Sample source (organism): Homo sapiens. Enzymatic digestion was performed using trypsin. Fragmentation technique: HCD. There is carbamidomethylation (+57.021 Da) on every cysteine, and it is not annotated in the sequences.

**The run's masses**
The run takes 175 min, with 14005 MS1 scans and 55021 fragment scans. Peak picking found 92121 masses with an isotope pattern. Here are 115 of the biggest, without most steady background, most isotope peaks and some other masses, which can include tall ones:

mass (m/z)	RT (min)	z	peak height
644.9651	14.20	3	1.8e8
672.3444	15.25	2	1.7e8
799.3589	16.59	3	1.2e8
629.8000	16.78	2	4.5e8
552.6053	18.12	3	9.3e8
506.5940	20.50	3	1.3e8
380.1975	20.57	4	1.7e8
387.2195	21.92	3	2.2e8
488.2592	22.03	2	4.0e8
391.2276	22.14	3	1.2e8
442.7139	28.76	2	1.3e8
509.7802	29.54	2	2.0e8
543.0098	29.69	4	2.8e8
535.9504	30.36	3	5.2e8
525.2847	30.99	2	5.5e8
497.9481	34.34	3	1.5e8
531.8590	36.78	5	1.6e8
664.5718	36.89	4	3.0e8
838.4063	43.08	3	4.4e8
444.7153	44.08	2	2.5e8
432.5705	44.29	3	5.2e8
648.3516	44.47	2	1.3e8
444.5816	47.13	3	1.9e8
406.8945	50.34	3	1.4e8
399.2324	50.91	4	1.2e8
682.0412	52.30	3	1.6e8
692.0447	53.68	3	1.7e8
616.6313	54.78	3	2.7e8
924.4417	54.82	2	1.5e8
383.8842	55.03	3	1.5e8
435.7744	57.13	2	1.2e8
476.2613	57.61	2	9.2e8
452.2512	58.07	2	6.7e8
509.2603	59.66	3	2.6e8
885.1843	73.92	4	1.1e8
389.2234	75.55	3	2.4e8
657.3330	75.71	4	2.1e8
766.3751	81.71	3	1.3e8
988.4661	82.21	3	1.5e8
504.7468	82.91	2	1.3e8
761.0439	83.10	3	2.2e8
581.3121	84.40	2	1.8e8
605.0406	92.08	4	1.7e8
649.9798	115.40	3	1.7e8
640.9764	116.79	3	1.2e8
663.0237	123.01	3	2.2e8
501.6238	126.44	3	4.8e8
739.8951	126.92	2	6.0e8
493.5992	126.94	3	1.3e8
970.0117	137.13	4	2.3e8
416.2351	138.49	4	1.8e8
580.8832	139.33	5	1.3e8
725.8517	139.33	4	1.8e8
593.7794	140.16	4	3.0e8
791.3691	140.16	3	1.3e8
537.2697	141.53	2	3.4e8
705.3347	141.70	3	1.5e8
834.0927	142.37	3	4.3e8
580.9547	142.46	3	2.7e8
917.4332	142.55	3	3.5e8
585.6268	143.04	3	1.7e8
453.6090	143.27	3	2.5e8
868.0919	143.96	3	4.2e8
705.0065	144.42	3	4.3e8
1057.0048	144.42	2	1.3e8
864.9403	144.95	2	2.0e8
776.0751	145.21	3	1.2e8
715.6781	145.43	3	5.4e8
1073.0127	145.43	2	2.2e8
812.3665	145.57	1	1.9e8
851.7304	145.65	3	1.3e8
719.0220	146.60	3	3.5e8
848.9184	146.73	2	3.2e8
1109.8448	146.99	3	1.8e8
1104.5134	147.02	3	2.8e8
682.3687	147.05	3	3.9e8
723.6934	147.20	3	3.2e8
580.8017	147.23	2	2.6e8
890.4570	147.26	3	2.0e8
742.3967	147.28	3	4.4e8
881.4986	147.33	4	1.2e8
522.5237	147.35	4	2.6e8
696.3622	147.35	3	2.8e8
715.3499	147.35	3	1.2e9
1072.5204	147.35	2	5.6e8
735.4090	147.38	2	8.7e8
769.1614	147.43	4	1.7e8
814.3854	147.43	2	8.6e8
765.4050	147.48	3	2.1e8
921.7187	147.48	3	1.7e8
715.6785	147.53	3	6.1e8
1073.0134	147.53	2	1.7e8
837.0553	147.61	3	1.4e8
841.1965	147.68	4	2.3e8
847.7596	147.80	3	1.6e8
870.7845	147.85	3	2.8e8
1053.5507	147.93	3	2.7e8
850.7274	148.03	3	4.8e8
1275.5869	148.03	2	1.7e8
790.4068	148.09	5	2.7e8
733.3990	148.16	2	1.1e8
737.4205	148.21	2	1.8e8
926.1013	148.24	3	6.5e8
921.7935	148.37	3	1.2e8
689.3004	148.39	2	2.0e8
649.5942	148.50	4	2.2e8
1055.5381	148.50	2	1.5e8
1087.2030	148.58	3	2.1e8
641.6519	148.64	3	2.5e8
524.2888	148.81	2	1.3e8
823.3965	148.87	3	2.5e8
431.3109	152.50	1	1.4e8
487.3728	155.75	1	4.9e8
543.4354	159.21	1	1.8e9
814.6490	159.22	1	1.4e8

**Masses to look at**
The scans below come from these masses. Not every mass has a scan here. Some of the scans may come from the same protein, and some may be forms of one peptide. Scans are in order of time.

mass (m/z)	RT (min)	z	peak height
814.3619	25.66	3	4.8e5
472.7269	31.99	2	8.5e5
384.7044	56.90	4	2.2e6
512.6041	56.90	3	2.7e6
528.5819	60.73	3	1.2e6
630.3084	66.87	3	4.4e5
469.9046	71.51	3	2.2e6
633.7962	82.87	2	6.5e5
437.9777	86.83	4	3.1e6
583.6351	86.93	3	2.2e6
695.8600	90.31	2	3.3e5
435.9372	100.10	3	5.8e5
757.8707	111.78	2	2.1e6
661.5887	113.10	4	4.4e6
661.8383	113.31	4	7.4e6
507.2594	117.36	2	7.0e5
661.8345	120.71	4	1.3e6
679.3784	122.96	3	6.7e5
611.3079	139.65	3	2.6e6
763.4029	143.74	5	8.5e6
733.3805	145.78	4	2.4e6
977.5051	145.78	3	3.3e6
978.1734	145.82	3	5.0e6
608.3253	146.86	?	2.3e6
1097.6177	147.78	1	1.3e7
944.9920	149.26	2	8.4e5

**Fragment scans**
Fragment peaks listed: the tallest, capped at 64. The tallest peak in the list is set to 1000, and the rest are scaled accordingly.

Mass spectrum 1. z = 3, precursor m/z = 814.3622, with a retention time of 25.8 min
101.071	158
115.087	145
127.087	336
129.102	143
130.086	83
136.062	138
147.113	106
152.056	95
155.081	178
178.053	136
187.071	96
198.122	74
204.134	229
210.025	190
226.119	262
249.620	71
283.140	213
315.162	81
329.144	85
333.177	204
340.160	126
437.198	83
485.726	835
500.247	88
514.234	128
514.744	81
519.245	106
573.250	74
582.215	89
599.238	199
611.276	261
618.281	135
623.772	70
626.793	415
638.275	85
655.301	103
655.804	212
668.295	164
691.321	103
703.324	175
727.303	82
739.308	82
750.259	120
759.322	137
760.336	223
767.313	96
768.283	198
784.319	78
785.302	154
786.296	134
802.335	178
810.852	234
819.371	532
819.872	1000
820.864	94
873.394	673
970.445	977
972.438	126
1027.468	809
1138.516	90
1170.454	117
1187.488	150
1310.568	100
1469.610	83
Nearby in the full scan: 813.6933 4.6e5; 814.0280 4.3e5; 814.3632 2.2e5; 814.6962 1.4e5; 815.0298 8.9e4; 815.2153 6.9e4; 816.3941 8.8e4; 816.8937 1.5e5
Annotated peaks: none made
Sequences that fit: unknown

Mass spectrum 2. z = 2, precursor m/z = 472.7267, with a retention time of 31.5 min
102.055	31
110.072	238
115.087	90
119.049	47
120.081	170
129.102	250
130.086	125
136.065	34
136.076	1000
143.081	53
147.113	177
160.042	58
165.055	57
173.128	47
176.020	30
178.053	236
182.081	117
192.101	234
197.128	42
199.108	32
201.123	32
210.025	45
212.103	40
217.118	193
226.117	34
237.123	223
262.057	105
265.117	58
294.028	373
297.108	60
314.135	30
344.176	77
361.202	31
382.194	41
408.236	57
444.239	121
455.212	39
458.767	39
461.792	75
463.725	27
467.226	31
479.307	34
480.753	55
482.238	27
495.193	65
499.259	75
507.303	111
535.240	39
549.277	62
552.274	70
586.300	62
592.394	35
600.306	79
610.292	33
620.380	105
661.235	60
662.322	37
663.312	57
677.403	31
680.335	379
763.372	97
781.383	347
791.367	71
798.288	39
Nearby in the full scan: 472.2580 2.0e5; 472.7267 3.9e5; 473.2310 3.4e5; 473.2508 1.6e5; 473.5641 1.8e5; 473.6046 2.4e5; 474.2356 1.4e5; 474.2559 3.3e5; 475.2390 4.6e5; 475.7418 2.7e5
Annotated peaks: 182.081 (y1); 297.108 (y2); 552.274 (y4); 680.335 (y5); 781.383 (y6); 265.117 (b2); 549.277 (b4); 763.372 (b6); 662.322 (y5-H2O); 663.312 (y5-NH3); 237.123 (a2); 463.725 (prec-H2O++); 499.259 (internal QRVD); 136.076 (imm. Y)
Sequences that fit:
- YTQRVDY, probability 99%

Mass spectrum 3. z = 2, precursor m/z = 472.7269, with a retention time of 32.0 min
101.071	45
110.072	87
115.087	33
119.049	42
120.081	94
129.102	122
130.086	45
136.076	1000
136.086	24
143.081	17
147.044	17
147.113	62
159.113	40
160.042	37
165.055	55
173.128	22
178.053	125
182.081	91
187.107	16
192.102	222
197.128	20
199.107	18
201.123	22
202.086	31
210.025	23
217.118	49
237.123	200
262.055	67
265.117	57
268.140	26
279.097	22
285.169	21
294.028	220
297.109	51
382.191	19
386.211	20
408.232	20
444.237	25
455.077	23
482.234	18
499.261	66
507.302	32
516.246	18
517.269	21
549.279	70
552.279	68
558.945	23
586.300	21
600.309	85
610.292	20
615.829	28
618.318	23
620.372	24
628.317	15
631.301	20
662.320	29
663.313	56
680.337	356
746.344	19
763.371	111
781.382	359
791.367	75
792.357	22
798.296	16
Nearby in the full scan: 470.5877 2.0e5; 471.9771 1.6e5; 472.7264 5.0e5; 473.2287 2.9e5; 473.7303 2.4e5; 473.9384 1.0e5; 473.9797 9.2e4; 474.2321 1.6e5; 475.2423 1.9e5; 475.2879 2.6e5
The same precursor as scan 2. Recurring here: that scan's b2, b4, b6, y1, y2, y4, y5 and y6.
Annotated peaks: 182.081 (y1); 297.109 (y2); 552.279 (y4); 680.337 (y5); 781.382 (y6); 265.117 (b2); 549.279 (b4); 763.371 (b6); 382.191 (b6++); 279.097 (y2-H2O); 662.320 (y5-H2O); 663.313 (y5-NH3); 746.344 (b6-NH3); 237.123 (a2); 285.169 (internal QR); 499.261 (internal QRVD); 101.071 (imm. Q); 136.076 (imm. Y)
Sequences that fit:
- YTQRVDY, probability 99%

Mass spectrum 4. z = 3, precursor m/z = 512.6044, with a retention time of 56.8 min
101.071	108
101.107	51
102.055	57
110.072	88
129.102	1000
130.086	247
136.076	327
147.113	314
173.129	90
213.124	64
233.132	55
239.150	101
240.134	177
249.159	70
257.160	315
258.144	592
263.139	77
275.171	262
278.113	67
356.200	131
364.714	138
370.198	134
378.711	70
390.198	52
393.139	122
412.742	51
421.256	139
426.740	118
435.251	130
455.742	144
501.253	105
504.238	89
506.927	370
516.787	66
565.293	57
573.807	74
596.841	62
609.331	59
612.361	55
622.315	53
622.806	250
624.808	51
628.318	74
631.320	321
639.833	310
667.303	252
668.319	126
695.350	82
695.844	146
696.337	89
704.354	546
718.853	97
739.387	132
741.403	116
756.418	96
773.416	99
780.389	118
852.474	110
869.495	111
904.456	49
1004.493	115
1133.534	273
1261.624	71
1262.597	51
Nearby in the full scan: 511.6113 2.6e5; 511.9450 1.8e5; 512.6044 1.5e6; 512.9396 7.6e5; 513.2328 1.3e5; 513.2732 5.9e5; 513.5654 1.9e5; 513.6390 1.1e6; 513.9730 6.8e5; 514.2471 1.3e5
Annotated peaks: 147.113 (y1); 275.171 (y2); 390.198 (y3); 504.238 (y4); 667.303 (y5); 780.389 (y6); 639.833 (y10++); 704.354 (y11++); 258.144 (b2); 756.418 (b6); 378.711 (b6++); 869.495 (b7); 435.251 (b7++); 516.787 (b8++); 573.807 (b9++); 1261.624 (b10); 631.320 (b10++); 695.350 (b11++); 129.102 (y1-H2O); 130.086 (y1-NH3); 257.160 (y2-H2O); 695.844 (y11-NH3++); 240.134 (b2-H2O); 739.387 (b6-NH3); 370.198 (b6-NH3++); 852.474 (b7-NH3); 426.740 (b7-NH3++); 565.293 (b9-NH3++); 622.315 (b10-H2O++); 622.806 (b10-NH3++); 101.107 (a1); 506.927 (prec-NH3+++); 278.113 (internal YN); 393.139 (internal YND); 101.071 (imm. Q); 102.055 (imm. E); 136.076 (imm. Y)
Sequences that fit:
- KEGRWVIYNDQK, probability 99%

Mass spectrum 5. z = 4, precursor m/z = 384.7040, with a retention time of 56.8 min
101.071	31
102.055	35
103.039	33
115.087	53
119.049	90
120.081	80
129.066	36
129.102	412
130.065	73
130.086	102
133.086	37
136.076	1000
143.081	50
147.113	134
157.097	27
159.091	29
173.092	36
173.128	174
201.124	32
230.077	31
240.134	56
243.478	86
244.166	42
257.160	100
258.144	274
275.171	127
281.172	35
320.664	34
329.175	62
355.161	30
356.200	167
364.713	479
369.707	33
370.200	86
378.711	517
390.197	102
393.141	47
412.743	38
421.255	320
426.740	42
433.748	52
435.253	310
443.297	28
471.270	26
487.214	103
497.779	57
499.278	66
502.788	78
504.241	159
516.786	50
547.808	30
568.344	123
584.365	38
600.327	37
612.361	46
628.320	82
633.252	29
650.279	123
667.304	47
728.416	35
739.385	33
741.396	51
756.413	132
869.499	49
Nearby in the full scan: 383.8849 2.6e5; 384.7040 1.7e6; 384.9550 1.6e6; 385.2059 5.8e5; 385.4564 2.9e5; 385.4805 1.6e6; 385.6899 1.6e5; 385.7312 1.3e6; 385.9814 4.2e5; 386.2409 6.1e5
Same neutral mass as scan 4, at another charge and at about the same time. Shared peaks include scan 4's b7, b7++, b8++, y1, y2, y3, y4 and y5.
Annotated peaks: 147.113 (y1); 275.171 (y2); 390.197 (y3); 504.241 (y4); 667.304 (y5); 258.144 (b2); 471.270 (b4); 329.175 (b5++); 756.413 (b6); 378.711 (b6++); 869.499 (b7); 435.253 (b7++); 516.786 (b8++); 129.102 (y1-H2O); 130.086 (y1-NH3); 257.160 (y2-H2O); 487.214 (y4-NH3); 650.279 (y5-NH3); 240.134 (b2-H2O); 320.664 (b5-NH3++); 739.385 (b6-NH3); 369.707 (b6-H2O++); 370.200 (b6-NH3++); 426.740 (b7-NH3++); 728.416 (a6); 230.077 (internal ND); 393.141 (internal YND); 499.278 (internal GRWV); 101.071 (imm. Q); 102.055 (imm. E); 136.076 (imm. Y); 159.091 (imm. W)
Sequences that fit:
- KEGRWVIYNDQK, probability 99%

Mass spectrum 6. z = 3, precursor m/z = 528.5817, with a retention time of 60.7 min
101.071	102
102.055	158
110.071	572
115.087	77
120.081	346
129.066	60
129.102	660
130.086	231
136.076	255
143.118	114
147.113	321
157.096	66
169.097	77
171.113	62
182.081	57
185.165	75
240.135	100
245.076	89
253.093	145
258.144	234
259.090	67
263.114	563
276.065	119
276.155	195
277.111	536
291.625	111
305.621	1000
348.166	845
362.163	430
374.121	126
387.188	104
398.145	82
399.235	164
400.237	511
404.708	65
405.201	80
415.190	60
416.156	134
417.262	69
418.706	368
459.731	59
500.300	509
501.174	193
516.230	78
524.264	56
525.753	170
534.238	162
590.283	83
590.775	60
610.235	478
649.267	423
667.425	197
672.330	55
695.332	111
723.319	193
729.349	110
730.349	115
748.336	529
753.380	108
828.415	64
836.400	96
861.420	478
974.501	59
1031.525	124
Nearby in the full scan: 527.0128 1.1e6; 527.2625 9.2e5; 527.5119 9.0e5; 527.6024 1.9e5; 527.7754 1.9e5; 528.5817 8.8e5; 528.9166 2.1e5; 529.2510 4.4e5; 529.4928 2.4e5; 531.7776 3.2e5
Annotated peaks: 147.113 (y1); 276.155 (y2); 405.201 (y3); 534.238 (y4); 649.267 (y5); 748.336 (y6); 861.420 (y7); 974.501 (y8); 1031.525 (y9); 253.093 (b2); 416.156 (b3); 277.111 (b4++); 610.235 (b5); 305.621 (b5++); 723.319 (b6); 362.163 (b6++); 836.400 (b7); 418.706 (b7++); 525.753 (b9++); 129.102 (y1-H2O); 130.086 (y1-NH3); 258.144 (y2-H2O); 387.188 (y3-H2O); 516.230 (y4-H2O); 398.145 (b3-H2O); 143.118 (internal GI-CO); 171.113 (internal GI); 245.076 (internal DE); 259.090 (internal EE); 374.121 (internal DEE); 102.055 (imm. E); 110.071 (imm. H); 136.076 (imm. Y)
Sequences that fit:
- HDYHGILVDEEEK, probability 99%

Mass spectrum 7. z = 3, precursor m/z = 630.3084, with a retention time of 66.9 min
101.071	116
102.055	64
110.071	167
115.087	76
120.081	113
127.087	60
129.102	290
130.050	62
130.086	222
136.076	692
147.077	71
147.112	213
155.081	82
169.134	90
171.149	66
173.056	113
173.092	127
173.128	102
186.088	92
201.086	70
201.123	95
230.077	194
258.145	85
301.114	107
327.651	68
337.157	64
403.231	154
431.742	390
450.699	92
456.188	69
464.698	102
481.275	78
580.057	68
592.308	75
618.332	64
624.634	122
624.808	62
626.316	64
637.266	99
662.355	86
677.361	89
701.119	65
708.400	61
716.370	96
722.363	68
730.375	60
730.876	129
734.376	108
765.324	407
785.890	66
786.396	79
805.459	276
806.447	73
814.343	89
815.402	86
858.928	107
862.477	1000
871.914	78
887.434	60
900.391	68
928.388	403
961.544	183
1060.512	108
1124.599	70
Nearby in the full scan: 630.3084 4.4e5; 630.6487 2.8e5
Annotated peaks: 147.112 (y1); 708.400 (y5); 805.459 (y6); 403.231 (y6++); 862.477 (y7); 431.742 (y7++); 961.544 (y8); 481.275 (y8++); 1124.599 (y9); 662.355 (y11++); 730.876 (y12++); 173.056 (b2); 230.077 (b3); 301.114 (b4); 637.266 (b7); 765.324 (b8); 928.388 (b9); 464.698 (b9++); 871.914 (b16++); 129.102 (y1-H2O); 130.086 (y1-NH3); 258.145 (y2-H2O); 722.363 (y12-NH3++); 786.396 (y13-NH3++); 456.188 (b9-NH3++); 900.391 (a9); 624.634 (prec-NH3+++); 127.087 (internal GP-CO); 155.081 (internal GP); 186.088 (internal GGA); 101.071 (imm. Q); 102.055 (imm. E); 110.071 (imm. H); 136.076 (imm. Y)
Sequences that fit:
- DGGAQHAQYVGPYRLEK, probability 90%

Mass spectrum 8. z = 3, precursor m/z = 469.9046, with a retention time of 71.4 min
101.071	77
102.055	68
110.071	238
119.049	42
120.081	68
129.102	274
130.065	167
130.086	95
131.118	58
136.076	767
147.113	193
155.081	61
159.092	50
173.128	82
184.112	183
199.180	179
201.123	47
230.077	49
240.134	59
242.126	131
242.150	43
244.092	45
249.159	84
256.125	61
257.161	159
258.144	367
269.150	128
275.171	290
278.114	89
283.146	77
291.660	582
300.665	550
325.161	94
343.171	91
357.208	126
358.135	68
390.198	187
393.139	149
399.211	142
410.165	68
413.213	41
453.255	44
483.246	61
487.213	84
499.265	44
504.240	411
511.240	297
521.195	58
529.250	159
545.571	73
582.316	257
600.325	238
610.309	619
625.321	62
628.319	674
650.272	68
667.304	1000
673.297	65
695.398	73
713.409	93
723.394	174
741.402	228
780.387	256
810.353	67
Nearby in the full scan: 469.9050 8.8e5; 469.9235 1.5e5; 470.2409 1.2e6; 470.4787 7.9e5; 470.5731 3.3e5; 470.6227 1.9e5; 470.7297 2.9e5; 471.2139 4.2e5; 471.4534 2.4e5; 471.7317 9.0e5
Compared with scan 5, the neutral mass is about 128.09 Da lighter. The peaks in common include scan 5's y1, y2, y3, y4 and y5. Shifted by that mass: scan 5's b4 to 343.171 (b3 here), b6 to 628.319 (b5 here), b7 to 741.402 (b6 here).
Annotated peaks: 147.113 (y1); 275.171 (y2); 390.198 (y3); 504.240 (y4); 667.304 (y5); 780.387 (y6); 343.171 (b3); 529.250 (b4); 628.319 (b5); 741.402 (b6); 129.102 (y1-H2O); 130.086 (y1-NH3); 257.161 (y2-H2O); 258.144 (y2-NH3); 487.213 (y4-NH3); 650.272 (y5-NH3); 325.161 (b3-H2O); 511.240 (b4-H2O); 256.125 (b4-H2O++); 610.309 (b5-H2O); 723.394 (b6-H2O); 102.055 (a1); 600.325 (a5); 713.409 (a6); 230.077 (internal ND); 244.092 (internal DQ); 278.114 (internal YN); 358.135 (internal NDQ); 393.139 (internal YND); 521.195 (internal YNDQ); 101.071 (imm. Q); 136.076 (imm. Y); 159.092 (imm. W)
Sequences that fit:
- EGRWVIYNDQK, probability 99%

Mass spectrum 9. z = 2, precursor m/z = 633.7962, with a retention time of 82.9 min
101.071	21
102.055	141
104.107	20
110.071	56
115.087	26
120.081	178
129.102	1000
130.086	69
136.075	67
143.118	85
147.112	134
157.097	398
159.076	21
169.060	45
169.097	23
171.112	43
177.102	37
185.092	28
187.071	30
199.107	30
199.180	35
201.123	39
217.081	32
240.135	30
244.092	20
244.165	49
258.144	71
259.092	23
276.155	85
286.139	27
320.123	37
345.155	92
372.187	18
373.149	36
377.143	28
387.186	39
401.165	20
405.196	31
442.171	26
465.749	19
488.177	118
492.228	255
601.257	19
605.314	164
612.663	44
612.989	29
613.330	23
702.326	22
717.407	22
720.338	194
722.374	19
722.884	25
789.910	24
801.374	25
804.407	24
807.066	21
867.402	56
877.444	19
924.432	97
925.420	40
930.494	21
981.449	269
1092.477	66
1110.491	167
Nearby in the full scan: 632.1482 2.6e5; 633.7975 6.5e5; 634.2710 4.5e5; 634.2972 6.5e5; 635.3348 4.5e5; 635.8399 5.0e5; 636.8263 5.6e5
Annotated peaks: 147.112 (y1); 276.155 (y2); 405.196 (y3); 492.228 (y4); 605.314 (y5); 720.338 (y6); 867.402 (y7); 924.432 (y8); 981.449 (y9); 1110.491 (y10); 157.097 (b2); 286.139 (b3); 130.086 (y1-NH3); 387.186 (y3-H2O); 702.326 (y6-H2O); 1092.477 (y10-H2O); 129.102 (a2); 258.144 (a3); 159.076 (internal EG-CO); 169.060 (internal EG-H2O); 187.071 (internal EG); 201.123 (internal LS); 217.081 (internal SE); 244.092 (internal EGG); 259.092 (internal EE); 320.123 (internal GFD); 377.143 (internal GGFD); 102.055 (imm. E); 120.081 (imm. F)
Sequences that fit:
- GVEGGFDLSEEK, probability 99%

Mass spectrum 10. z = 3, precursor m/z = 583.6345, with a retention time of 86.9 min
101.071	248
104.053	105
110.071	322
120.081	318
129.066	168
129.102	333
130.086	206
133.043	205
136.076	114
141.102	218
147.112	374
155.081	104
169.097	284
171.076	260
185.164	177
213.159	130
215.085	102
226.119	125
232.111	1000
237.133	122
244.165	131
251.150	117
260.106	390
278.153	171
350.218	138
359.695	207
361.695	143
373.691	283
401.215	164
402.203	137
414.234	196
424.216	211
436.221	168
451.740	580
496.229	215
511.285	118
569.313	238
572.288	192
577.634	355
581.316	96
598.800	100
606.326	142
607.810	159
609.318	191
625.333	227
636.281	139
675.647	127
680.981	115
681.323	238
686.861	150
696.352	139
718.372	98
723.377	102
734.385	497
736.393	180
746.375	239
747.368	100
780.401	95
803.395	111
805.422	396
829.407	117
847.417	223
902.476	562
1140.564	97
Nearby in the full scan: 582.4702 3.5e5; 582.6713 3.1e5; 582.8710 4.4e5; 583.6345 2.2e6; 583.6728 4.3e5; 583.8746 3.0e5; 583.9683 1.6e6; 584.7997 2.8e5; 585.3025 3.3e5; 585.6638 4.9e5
Annotated peaks: 147.112 (y1); 278.153 (y2); 436.221 (y4); 606.326 (y6); 734.385 (y8); 805.422 (y9); 902.476 (y10); 451.740 (y10++); 260.106 (b2); 496.229 (b4); 609.318 (b5); 746.375 (b6); 373.691 (b6++); 847.417 (b7); 424.216 (b7++); 572.288 (b11++); 607.810 (b12++); 129.102 (y1-H2O); 130.086 (y1-NH3); 686.861 (y14-H2O++); 736.393 (y15-H2O++); 829.407 (b7-H2O); 598.800 (b12-H2O++); 133.043 (a1); 232.111 (a2); 577.634 (prec-H2O+++); 101.071 (internal AG-CO); 129.066 (internal AG); 141.102 (internal PA-CO); 169.097 (internal PA); 226.119 (internal PAG); 237.133 (internal VH); 251.150 (internal HI); 350.218 (internal VHI); 104.053 (imm. M); 110.071 (imm. H)
Sequences that fit:
- CVVHIHTPAGAAVSAMK, probability 99%

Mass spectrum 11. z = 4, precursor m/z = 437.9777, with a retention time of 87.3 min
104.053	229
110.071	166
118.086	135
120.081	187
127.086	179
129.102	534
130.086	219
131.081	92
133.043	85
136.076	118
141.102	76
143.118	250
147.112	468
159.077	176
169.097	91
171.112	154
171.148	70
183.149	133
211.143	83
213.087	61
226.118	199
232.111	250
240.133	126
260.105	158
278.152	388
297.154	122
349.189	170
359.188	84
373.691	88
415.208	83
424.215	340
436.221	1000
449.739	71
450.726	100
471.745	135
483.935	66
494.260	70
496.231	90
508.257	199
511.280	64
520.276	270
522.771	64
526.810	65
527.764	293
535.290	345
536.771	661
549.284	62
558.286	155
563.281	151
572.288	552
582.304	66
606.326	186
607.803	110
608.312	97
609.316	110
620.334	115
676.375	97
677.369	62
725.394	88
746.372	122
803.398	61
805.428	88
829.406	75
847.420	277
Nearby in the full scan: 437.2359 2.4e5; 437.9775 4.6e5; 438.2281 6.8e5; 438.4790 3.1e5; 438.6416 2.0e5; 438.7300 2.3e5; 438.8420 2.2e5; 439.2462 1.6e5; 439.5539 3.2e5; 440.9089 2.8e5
Same neutral mass as scan 10, at another charge and at about the same time. Shared peaks include scan 10's b7++, b11++, b12++, y1, y2, y4, y6 and y9.
Annotated peaks: 147.112 (y1); 278.152 (y2); 349.189 (y3); 436.221 (y4); 535.290 (y5); 606.326 (y6); 677.369 (y7); 805.428 (y9); 260.105 (b2); 496.231 (b4); 609.316 (b5); 746.372 (b6); 373.691 (b6++); 847.420 (b7); 424.215 (b7++); 508.257 (b9++); 536.771 (b10++); 572.288 (b11++); 607.803 (b12++); 129.102 (y1-H2O); 130.086 (y1-NH3); 829.406 (b7-H2O); 415.208 (b7-H2O++); 527.764 (b10-H2O++); 563.281 (b11-H2O++); 133.043 (a1); 232.111 (a2); 131.081 (internal SA-CO); 141.102 (internal PA-CO); 143.118 (internal AV-CO); 159.077 (internal SA); 169.097 (internal PA); 171.112 (internal AV); 226.118 (internal PAG); 297.154 (internal PAGA); 104.053 (imm. M); 110.071 (imm. H)
Sequences that fit:
- CVVHIHTPAGAAVSAMK, probability 99%

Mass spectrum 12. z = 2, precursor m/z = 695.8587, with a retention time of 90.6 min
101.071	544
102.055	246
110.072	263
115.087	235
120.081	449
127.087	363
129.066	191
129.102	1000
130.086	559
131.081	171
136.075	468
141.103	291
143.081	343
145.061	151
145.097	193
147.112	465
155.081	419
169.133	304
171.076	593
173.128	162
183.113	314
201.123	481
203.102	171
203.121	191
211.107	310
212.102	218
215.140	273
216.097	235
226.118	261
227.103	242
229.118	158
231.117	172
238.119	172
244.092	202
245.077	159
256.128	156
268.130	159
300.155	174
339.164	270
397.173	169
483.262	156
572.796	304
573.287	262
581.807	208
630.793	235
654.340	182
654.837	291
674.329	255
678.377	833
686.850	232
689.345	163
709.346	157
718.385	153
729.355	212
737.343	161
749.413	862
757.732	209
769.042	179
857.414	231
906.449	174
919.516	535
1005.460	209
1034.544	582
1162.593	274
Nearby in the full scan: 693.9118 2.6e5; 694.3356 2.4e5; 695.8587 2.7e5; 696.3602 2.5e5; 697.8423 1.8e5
Annotated peaks: 147.112 (y1); 678.377 (y5); 749.413 (y6); 919.516 (y8); 1034.544 (y9); 1162.593 (y10); 581.807 (y10++); 229.118 (b2); 129.102 (y1-H2O); 130.086 (y1-NH3); 572.796 (y10-H2O++); 573.287 (y10-NH3++); 211.107 (b2-H2O); 339.164 (b3-H2O); 102.055 (a1); 201.123 (a2); 686.850 (prec-H2O++); 101.071 (imm. Q); 120.081 (imm. F)
Sequences that fit:
- EVQDGIAPRMFK, probability 99%

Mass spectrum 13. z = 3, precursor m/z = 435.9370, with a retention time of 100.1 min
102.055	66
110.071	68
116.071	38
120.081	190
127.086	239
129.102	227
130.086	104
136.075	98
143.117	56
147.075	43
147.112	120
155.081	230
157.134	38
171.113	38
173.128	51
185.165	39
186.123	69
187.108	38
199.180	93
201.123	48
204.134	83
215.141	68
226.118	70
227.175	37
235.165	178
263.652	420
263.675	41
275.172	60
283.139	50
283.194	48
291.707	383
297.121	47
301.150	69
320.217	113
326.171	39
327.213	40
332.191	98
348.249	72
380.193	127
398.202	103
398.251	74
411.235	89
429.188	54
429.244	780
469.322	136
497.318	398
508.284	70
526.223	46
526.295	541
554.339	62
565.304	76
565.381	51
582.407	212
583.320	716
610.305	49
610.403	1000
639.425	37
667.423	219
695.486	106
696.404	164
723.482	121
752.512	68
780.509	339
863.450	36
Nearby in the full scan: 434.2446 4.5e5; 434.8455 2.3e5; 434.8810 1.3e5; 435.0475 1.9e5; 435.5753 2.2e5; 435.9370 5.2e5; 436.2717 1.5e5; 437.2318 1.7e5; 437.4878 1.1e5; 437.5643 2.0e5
Annotated peaks: 147.112 (y1); 204.134 (y2); 275.172 (y3); 332.191 (y4); 429.244 (y5); 526.295 (y6); 263.652 (y6++); 583.320 (y7); 696.404 (y8); 171.113 (b2); 327.213 (b3); 398.251 (b4); 497.318 (b5); 610.403 (b6); 723.482 (b7); 780.509 (b8); 129.102 (y1-H2O); 130.086 (y1-NH3); 186.123 (y2-H2O); 187.108 (y2-NH3); 143.117 (a2); 469.322 (a5); 582.407 (a6); 695.486 (a7); 752.512 (a8); 127.086 (internal GP-CO); 155.081 (internal GP); 199.180 (internal LL-CO); 226.118 (internal PGA); 227.175 (internal LL); 283.139 (internal PGAG); 380.193 (internal PPGAG)
Sequences that fit:
- GIRAVLLGPPGAGK, probability 99%

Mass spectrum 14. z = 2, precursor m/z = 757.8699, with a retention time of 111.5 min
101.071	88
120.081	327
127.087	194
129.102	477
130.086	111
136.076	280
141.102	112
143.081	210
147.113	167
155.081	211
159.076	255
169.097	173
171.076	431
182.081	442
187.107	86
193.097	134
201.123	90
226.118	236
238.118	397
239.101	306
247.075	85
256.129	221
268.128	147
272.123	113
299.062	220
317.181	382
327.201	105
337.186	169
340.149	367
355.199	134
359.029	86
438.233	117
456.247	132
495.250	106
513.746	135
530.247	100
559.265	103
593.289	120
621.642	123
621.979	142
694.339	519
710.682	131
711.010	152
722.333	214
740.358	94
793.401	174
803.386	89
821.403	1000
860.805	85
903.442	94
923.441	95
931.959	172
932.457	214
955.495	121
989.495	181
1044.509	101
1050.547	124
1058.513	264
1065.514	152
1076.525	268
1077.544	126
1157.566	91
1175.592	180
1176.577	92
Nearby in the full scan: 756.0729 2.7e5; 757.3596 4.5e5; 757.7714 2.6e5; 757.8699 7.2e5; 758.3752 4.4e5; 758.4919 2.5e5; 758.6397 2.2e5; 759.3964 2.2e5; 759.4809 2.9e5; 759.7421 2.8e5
Annotated peaks: 182.081 (y1); 239.101 (y2); 340.149 (y3); 694.339 (y7); 793.401 (y8); 593.289 (b5); 722.333 (b6); 821.403 (b7); 989.495 (b9); 495.250 (b9++); 1076.525 (b10); 1175.592 (b11); 803.386 (b7-H2O); 1058.513 (b10-H2O); 530.247 (b10-NH3++); 238.118 (internal PAS-H2O); 256.129 (internal PAS); 355.199 (internal VPAS); 456.247 (internal PASVT); 136.076 (imm. Y)
Sequences that fit:
- KYSDVEVPASVTGY, probability 99%

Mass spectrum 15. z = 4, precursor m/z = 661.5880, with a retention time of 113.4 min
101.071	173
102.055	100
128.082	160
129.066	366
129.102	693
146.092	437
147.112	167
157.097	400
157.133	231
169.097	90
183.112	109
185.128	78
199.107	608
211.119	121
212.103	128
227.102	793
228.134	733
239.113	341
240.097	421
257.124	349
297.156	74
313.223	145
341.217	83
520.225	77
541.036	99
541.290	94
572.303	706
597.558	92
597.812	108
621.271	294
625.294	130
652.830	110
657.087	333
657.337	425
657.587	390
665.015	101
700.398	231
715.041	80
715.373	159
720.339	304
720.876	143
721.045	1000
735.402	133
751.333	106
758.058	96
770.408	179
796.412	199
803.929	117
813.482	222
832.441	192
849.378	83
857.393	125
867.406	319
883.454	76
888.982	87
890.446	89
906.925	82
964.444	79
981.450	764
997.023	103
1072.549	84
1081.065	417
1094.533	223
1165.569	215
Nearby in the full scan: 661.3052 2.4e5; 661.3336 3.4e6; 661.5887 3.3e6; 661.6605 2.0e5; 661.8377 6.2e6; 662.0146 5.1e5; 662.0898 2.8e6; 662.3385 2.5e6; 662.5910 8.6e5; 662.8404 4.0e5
Annotated peaks: 147.112 (y1); 572.303 (y5); 700.398 (y6); 813.482 (y7); 735.402 (y13++); 803.929 (y14++); 832.441 (y15++); 888.982 (y16++); 997.023 (y18++); 665.015 (y18+++); 1081.065 (y20++); 721.045 (y20+++); 796.412 (y22+++); 597.558 (y22++++); 257.124 (b2); 129.102 (y1-H2O); 1072.549 (y20-NH3++); 239.113 (b2-H2O); 240.097 (b2-NH3); 849.378 (b8-H2O); 857.393 (b16-H2O++); 906.925 (b17-H2O++); 101.071 (a1); 657.087 (prec-H2O++++); 657.337 (prec-NH3++++); 169.097 (internal PA); 199.107 (internal PE-CO); 227.102 (internal PE); 228.134 (internal LN); 297.156 (internal PAQ); 102.055 (imm. E); 597.812 (y22++++ 13C); 657.587 (prec-NH3++++ 13C)
Sequences that fit:
- QQPEPASELGHSLNENVLKPAQEK, probability 90%

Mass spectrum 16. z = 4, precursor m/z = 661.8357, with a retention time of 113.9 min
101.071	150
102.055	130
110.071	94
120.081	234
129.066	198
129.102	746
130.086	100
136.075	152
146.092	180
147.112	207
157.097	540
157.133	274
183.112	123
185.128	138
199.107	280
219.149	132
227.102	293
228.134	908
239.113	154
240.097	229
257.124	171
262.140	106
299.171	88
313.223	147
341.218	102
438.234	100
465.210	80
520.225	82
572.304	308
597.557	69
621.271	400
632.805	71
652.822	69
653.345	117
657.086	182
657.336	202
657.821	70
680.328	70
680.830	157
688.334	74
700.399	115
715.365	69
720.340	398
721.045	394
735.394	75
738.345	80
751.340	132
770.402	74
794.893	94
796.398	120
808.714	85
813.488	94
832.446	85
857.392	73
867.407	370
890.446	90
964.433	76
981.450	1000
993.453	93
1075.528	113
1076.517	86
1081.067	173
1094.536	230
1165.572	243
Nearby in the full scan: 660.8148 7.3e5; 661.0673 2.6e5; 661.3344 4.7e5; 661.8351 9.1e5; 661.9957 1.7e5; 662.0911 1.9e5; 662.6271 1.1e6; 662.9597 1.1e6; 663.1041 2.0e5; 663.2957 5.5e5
Annotated peaks: 147.112 (y1); 572.304 (y5); 700.399 (y6); 813.488 (y7); 735.394 (y13++); 832.446 (y15++); 1081.067 (y20++); 721.045 (y20+++); 597.557 (y22++++); 257.124 (b2); 738.345 (b7); 129.102 (y1-H2O); 130.086 (y1-NH3); 239.113 (b2-H2O); 240.097 (b2-NH3); 465.210 (b4-H2O); 720.340 (b7-H2O); 857.392 (b16-H2O++); 101.071 (a1); 657.086 (prec-H2O++++); 657.336 (prec-NH3++++); 102.055 (imm. E); 110.071 (imm. H)
Sequences that fit:
- QQPEPASELGHSLNENVLKPAQEK at M+1, probability 80%
- QQPEPASELGHSLN[Deamidated]ENVLKPAQEK, probability 5%

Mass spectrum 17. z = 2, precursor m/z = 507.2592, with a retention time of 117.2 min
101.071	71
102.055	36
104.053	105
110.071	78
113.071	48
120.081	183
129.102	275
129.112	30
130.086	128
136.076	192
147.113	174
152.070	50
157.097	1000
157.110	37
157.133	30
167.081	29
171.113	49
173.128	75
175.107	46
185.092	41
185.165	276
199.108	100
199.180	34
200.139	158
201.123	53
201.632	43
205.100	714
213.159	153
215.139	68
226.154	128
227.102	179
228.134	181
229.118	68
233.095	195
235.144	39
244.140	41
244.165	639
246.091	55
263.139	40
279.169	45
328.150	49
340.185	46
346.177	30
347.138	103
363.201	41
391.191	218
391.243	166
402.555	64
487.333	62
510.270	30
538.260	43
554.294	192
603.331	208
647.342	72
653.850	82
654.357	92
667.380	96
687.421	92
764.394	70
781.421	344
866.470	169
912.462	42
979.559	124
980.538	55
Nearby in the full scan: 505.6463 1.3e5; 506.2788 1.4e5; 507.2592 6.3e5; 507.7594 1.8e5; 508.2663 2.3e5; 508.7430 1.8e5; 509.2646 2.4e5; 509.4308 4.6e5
Annotated peaks: 147.113 (y1); 244.165 (y2); 554.294 (y4); 667.380 (y5); 781.421 (y6); 912.462 (y7); 233.095 (b2); 347.138 (b3); 129.102 (y1-H2O); 130.086 (y1-NH3); 226.154 (y2-H2O); 764.394 (y6-NH3); 205.100 (a2); 104.053 (imm. M); 120.081 (imm. F); 136.076 (imm. Y)
Sequences that fit:
- TMNIYFPK, probability 99%

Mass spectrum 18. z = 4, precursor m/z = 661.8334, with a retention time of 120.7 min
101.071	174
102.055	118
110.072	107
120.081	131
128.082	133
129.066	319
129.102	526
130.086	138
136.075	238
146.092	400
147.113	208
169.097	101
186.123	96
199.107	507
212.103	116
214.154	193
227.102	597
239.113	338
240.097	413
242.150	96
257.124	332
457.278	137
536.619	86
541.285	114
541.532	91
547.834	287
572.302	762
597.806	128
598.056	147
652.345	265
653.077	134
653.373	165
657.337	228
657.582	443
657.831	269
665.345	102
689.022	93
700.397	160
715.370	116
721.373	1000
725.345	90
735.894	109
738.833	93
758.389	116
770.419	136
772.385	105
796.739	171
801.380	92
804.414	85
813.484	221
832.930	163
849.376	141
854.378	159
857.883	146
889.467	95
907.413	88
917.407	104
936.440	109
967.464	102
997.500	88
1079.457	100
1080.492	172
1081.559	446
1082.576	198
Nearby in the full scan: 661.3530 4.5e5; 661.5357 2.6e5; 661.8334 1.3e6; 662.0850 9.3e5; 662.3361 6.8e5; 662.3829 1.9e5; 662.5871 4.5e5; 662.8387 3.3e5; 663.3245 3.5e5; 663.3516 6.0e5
Relative to scan 15, this peptide measures about 0.98 Da heavier. The peaks in common include that scan's b2, y1, y5, y6 and y7. Moved by the same mass, divided by the ion's charge: that scan's y13++ to 735.894, y14++ to 804.414, y15++ to 832.930, y16++ to 889.467, y18++ to 997.500.
Annotated peaks: 147.113 (y1); 572.302 (y5); 700.397 (y6); 813.484 (y7); 735.894 (y13++); 804.414 (y14++); 536.619 (y14+++); 832.930 (y15++); 889.467 (y16++); 997.500 (y18++); 665.345 (y18+++); 689.022 (y19+++); 1081.559 (y20++); 721.373 (y20+++); 796.739 (y22+++); 597.806 (y22++++); 257.124 (b2); 129.102 (y1-H2O); 130.086 (y1-NH3); 239.113 (b2-H2O); 240.097 (b2-NH3); 849.376 (b8-H2O); 857.883 (b16-H2O++); 907.413 (b17-H2O++); 101.071 (a1); 657.337 (prec-H2O++++); 657.582 (prec-NH3++++); 169.097 (internal PA); 199.107 (internal PE-CO); 227.102 (internal PE); 102.055 (imm. E); 110.072 (imm. H); 598.056 (y22++++ 13C); 657.831 (prec-NH3++++ 13C)
Sequences that fit:
- QQPEPASELGHSLN[Deamidated]ENVLKPAQEK, probability 55%
- QQPEPASELGHSLNEN[Deamidated]VLKPAQEK, probability 35%
Localization is not certain.

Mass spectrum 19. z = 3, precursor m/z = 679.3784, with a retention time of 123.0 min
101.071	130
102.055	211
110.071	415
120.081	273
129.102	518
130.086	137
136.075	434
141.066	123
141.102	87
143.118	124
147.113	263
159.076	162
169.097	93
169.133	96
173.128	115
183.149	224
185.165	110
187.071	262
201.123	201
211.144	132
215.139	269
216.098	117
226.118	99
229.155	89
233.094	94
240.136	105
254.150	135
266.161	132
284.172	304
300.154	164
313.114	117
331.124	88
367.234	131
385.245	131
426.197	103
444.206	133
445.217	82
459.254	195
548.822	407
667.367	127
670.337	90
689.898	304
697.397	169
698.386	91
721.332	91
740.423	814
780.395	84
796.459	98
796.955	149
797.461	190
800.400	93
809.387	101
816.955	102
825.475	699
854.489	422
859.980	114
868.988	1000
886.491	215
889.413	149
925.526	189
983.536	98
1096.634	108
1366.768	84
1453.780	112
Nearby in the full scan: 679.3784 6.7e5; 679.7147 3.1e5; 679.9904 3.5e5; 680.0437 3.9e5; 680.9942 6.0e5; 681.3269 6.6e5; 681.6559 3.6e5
Annotated peaks: 147.113 (y1); 284.172 (y2); 697.397 (y6); 796.459 (y7); 689.898 (y13++); 740.423 (y14++); 796.955 (y15++); 825.475 (y16++); 868.988 (y17++); 925.526 (y18++); 187.071 (b2); 300.154 (b3); 444.206 (b5); 129.102 (y1-H2O); 130.086 (y1-NH3); 266.161 (y2-H2O); 816.955 (y16-NH3++); 859.980 (y17-H2O++); 426.197 (b5-H2O); 159.076 (a2); 173.128 (internal LS-CO); 201.123 (internal LS); 215.139 (internal IT); 216.098 (internal SQ); 101.071 (imm. Q); 110.071 (imm. H); 797.461 (y15++ 13C)
Sequences that fit:
- ADLSGITGARNLAVSQVVHK, probability 99%

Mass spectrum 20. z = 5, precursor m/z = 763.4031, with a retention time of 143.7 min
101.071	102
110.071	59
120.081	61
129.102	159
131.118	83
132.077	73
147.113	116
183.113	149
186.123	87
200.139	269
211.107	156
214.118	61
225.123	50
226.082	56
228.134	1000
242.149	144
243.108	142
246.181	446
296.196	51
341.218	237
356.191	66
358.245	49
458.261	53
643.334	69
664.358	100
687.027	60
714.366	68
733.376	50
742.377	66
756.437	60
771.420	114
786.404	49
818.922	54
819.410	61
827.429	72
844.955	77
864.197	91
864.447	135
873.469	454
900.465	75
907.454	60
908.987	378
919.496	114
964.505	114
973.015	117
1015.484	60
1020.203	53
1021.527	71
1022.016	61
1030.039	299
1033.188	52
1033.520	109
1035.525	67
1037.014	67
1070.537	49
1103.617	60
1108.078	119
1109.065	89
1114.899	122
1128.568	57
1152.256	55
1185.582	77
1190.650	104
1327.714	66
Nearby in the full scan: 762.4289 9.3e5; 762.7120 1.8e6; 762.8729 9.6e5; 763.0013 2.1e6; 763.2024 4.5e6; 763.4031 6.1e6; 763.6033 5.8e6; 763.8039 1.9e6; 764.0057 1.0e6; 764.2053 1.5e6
Annotated peaks: 147.113 (y1); 246.181 (y2); 458.261 (y4); 756.437 (y7); 919.496 (y8); 1103.617 (y10); 1190.650 (y11); 1327.714 (y12); 664.358 (y12++); 771.420 (y14++); 844.955 (y15++); 873.469 (y16++); 908.987 (y17++); 973.015 (y18++); 1030.039 (y19++); 687.027 (y19+++); 1108.078 (y21++); 1114.899 (y32+++); 228.134 (b2); 341.218 (b3); 742.377 (b14++); 827.429 (b16++); 129.102 (y1-H2O); 964.505 (y18-NH3++); 1021.527 (y19-NH3++); 211.107 (b2-NH3); 733.376 (b14-H2O++); 818.922 (b16-NH3++); 200.139 (a2); 186.123 (internal VN-CO); 214.118 (internal VN); 242.149 (internal LQ); 243.108 (internal NQ); 356.191 (internal NLQ); 101.071 (imm. Q); 110.071 (imm. H); 120.081 (imm. F)
Sequences that fit:
- INLQGDIVDRGSTNLGVNQAGFTLHSAIYAARPDVK at M+2, probability 99%

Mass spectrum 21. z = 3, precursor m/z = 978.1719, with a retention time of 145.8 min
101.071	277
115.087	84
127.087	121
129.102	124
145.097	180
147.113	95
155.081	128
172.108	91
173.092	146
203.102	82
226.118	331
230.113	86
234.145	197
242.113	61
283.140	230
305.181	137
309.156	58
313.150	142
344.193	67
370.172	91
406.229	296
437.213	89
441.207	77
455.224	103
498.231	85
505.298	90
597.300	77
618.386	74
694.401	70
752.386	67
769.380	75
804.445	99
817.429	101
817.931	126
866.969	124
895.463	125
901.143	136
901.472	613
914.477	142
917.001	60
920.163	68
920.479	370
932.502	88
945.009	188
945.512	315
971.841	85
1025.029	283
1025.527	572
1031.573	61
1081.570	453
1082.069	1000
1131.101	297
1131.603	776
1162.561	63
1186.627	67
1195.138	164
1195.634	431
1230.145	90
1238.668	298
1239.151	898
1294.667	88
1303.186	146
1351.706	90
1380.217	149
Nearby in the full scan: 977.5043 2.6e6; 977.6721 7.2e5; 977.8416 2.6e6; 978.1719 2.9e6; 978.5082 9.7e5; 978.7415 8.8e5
Annotated peaks: 147.113 (y1); 234.145 (y2); 305.181 (y3); 406.229 (y4); 505.298 (y5); 618.386 (y6); 804.445 (y8); 932.502 (y9); 1031.573 (y10); 694.401 (y13++); 817.429 (y15++); 866.969 (y16++); 945.009 (y18++); 1025.029 (y19++); 1081.570 (y20++); 1131.101 (y21++); 1195.138 (y22++); 901.143 (y25+++); 173.092 (b2); 230.113 (b3); 455.224 (b5); 769.380 (b8); 129.102 (y1-H2O); 1186.627 (y22-NH3++); 1230.145 (y23-NH3++); 155.081 (b2-H2O); 309.156 (b4-H2O); 437.213 (b5-H2O); 145.097 (a2); 226.118 (internal AGP); 283.140 (internal GPQ); 313.150 (internal PQS); 370.172 (internal GPQS); 441.207 (internal PQSQ); 101.071 (imm. Q); 817.931 (y15++ 13C); 901.472 (y25+++ 13C); 945.512 (y18++ 13C); 1025.527 (y19++ 13C); 1082.069 (y20++ 13C); 1131.603 (y21++ 13C); 1195.634 (y22++ 13C)
Sequences that fit:
- TAGPQSQVLCGVVMDRSLVQGELVTASK at M+2, probability 80%
- TAGPQSQ[Deamidated]VLCGVVMDRSLVQGELVTASK at M+1, probability 20%
The extra dalton could be deamidation or an isotope peak.

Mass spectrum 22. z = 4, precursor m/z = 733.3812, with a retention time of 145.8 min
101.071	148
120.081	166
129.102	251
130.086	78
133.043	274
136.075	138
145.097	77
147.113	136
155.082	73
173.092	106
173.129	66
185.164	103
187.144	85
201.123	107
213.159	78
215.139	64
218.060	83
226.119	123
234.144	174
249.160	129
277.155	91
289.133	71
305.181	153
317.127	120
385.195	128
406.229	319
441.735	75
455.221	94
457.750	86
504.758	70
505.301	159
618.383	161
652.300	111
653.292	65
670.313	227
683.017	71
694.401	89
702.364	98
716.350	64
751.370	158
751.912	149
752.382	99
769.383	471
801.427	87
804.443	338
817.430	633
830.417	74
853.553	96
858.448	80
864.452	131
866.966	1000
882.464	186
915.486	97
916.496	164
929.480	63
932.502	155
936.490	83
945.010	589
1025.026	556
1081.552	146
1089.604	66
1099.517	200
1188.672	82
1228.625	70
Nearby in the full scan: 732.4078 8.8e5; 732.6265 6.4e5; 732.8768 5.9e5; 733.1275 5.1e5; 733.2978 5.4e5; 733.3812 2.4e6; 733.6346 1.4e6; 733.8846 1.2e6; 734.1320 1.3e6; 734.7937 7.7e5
Annotated peaks: 147.113 (y1); 234.144 (y2); 305.181 (y3); 406.229 (y4); 505.301 (y5); 618.383 (y6); 804.443 (y8); 932.502 (y9); 694.401 (y13++); 751.912 (y14++); 817.430 (y15++); 866.966 (y16++); 916.496 (y17++); 945.010 (y18++); 1025.026 (y19++); 173.092 (b2); 455.221 (b5); 670.313 (b7); 769.383 (b8); 882.464 (b9); 1099.517 (b11); 129.102 (y1-H2O); 130.086 (y1-NH3); 457.750 (y9-H2O++); 858.448 (y16-NH3++); 936.490 (y18-NH3++); 155.082 (b2-H2O); 652.300 (b7-H2O); 653.292 (b7-NH3); 751.370 (b8-H2O); 864.452 (b9-H2O); 145.097 (a2); 173.129 (internal SL-CO); 185.164 (internal VL-CO); 201.123 (internal SL); 213.159 (internal VL); 218.060 (internal CG); 226.119 (internal PQ); 317.127 (internal CGV); 101.071 (imm. Q); 133.043 (imm. C(cam))
Sequences that fit:
- TAGPQSQVLCGVVMDRSLVQGELVTASK, probability 99%

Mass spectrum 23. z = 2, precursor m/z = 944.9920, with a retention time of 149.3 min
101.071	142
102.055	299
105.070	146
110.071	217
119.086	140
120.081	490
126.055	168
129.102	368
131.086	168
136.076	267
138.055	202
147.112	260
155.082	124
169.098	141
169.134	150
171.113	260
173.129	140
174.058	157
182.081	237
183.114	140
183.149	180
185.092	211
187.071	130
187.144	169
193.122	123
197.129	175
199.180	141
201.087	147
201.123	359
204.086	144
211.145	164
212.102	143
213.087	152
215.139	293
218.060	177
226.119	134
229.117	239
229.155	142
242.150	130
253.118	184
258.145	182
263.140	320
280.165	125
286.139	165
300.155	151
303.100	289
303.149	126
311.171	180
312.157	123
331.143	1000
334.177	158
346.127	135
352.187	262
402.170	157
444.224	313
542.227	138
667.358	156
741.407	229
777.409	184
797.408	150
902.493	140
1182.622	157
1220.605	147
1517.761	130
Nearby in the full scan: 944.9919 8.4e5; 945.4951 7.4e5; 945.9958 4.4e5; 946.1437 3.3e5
Annotated peaks: 182.081 (y1); 253.118 (y2); 352.187 (y3); 218.060 (b2); 331.143 (b3); 444.224 (b4); 334.177 (y3-H2O); 303.149 (a3); 258.145 (internal SLG); 286.139 (internal GEV); 300.155 (internal LGE); 102.055 (imm. E); 136.076 (imm. Y)
Sequences that fit:
- CGLLPISPEALSLGEVAY, probability 75%

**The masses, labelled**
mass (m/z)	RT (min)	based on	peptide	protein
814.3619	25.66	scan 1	no label	-
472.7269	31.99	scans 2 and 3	YTQRVDY	USP5
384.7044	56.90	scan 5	KEGRWVIYNDQK	USP5
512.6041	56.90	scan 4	KEGRWVIYNDQK	USP5
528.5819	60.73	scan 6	HDYHGILVDEEEK	ADD1
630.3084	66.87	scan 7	DGGAQHAQYVGPYRLEK	BRSK2
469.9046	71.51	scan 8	EGRWVIYNDQK	USP5
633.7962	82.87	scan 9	GVEGGFDLSEEK	USP5
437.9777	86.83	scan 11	CVVHIHTPAGAAVSAMK	ADD1
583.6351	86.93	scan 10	CVVHIHTPAGAAVSAMK	ADD1
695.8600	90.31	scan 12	EVQDGIAPRMFK	USP5
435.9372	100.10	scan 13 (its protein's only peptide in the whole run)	GIRAVLLGPPGAGK	AK2 (rests on one peptide)
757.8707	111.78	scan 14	KYSDVEVPASVTGY	ADD1
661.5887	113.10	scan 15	QQPEPASELGHSLNENVLKPAQEK	ARFGAP1
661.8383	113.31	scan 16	QQPEPASELGHSLNENVLKPAQEK at M+1 (modification uncertain)	ARFGAP1
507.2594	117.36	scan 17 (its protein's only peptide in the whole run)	TMNIYFPK	PLAA (rests on one peptide)
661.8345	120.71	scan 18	QQPEPASELGHSLN[Deamidated]ENVLKPAQEK (site uncertain)	ARFGAP1
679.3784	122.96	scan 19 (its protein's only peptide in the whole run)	ADLSGITGARNLAVSQVVHK	SERPINA3 (rests on one peptide)
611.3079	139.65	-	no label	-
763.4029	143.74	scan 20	INLQGDIVDRGSTNLGVNQAGFTLHSAIYAARPDVK at M+2	ADD1
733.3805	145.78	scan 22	TAGPQSQVLCGVVMDRSLVQGELVTASK	ADD1
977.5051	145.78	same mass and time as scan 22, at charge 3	TAGPQSQVLCGVVMDRSLVQGELVTASK	ADD1
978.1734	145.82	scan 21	TAGPQSQVLCGVVMDRSLVQGELVTASK at M+2 (uncertain)	ADD1
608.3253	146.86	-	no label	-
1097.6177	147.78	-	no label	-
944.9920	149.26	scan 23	CGLLPISPEALSLGEVAY (uncertain)	ADD1, if the peptide is right

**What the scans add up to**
- Scans 2, 3, 4, 5, 8, 9 and 12: 5 peptides of Ubiquitin carboxyl-terminal hydrolase 5 (USP5, P45974). These scans cover residues 102-113, 407-418, 479-485 and 825-836 of its 858 residues.
- Scans 6, 10, 11, 14, 20, 21 and 22: 5 peptides of Alpha-adducin (ADD1, P35611). These scans cover residues 200-252, 271-283, 406-419 and 516-543 of its 737 residues. Scan 23 may belong here too.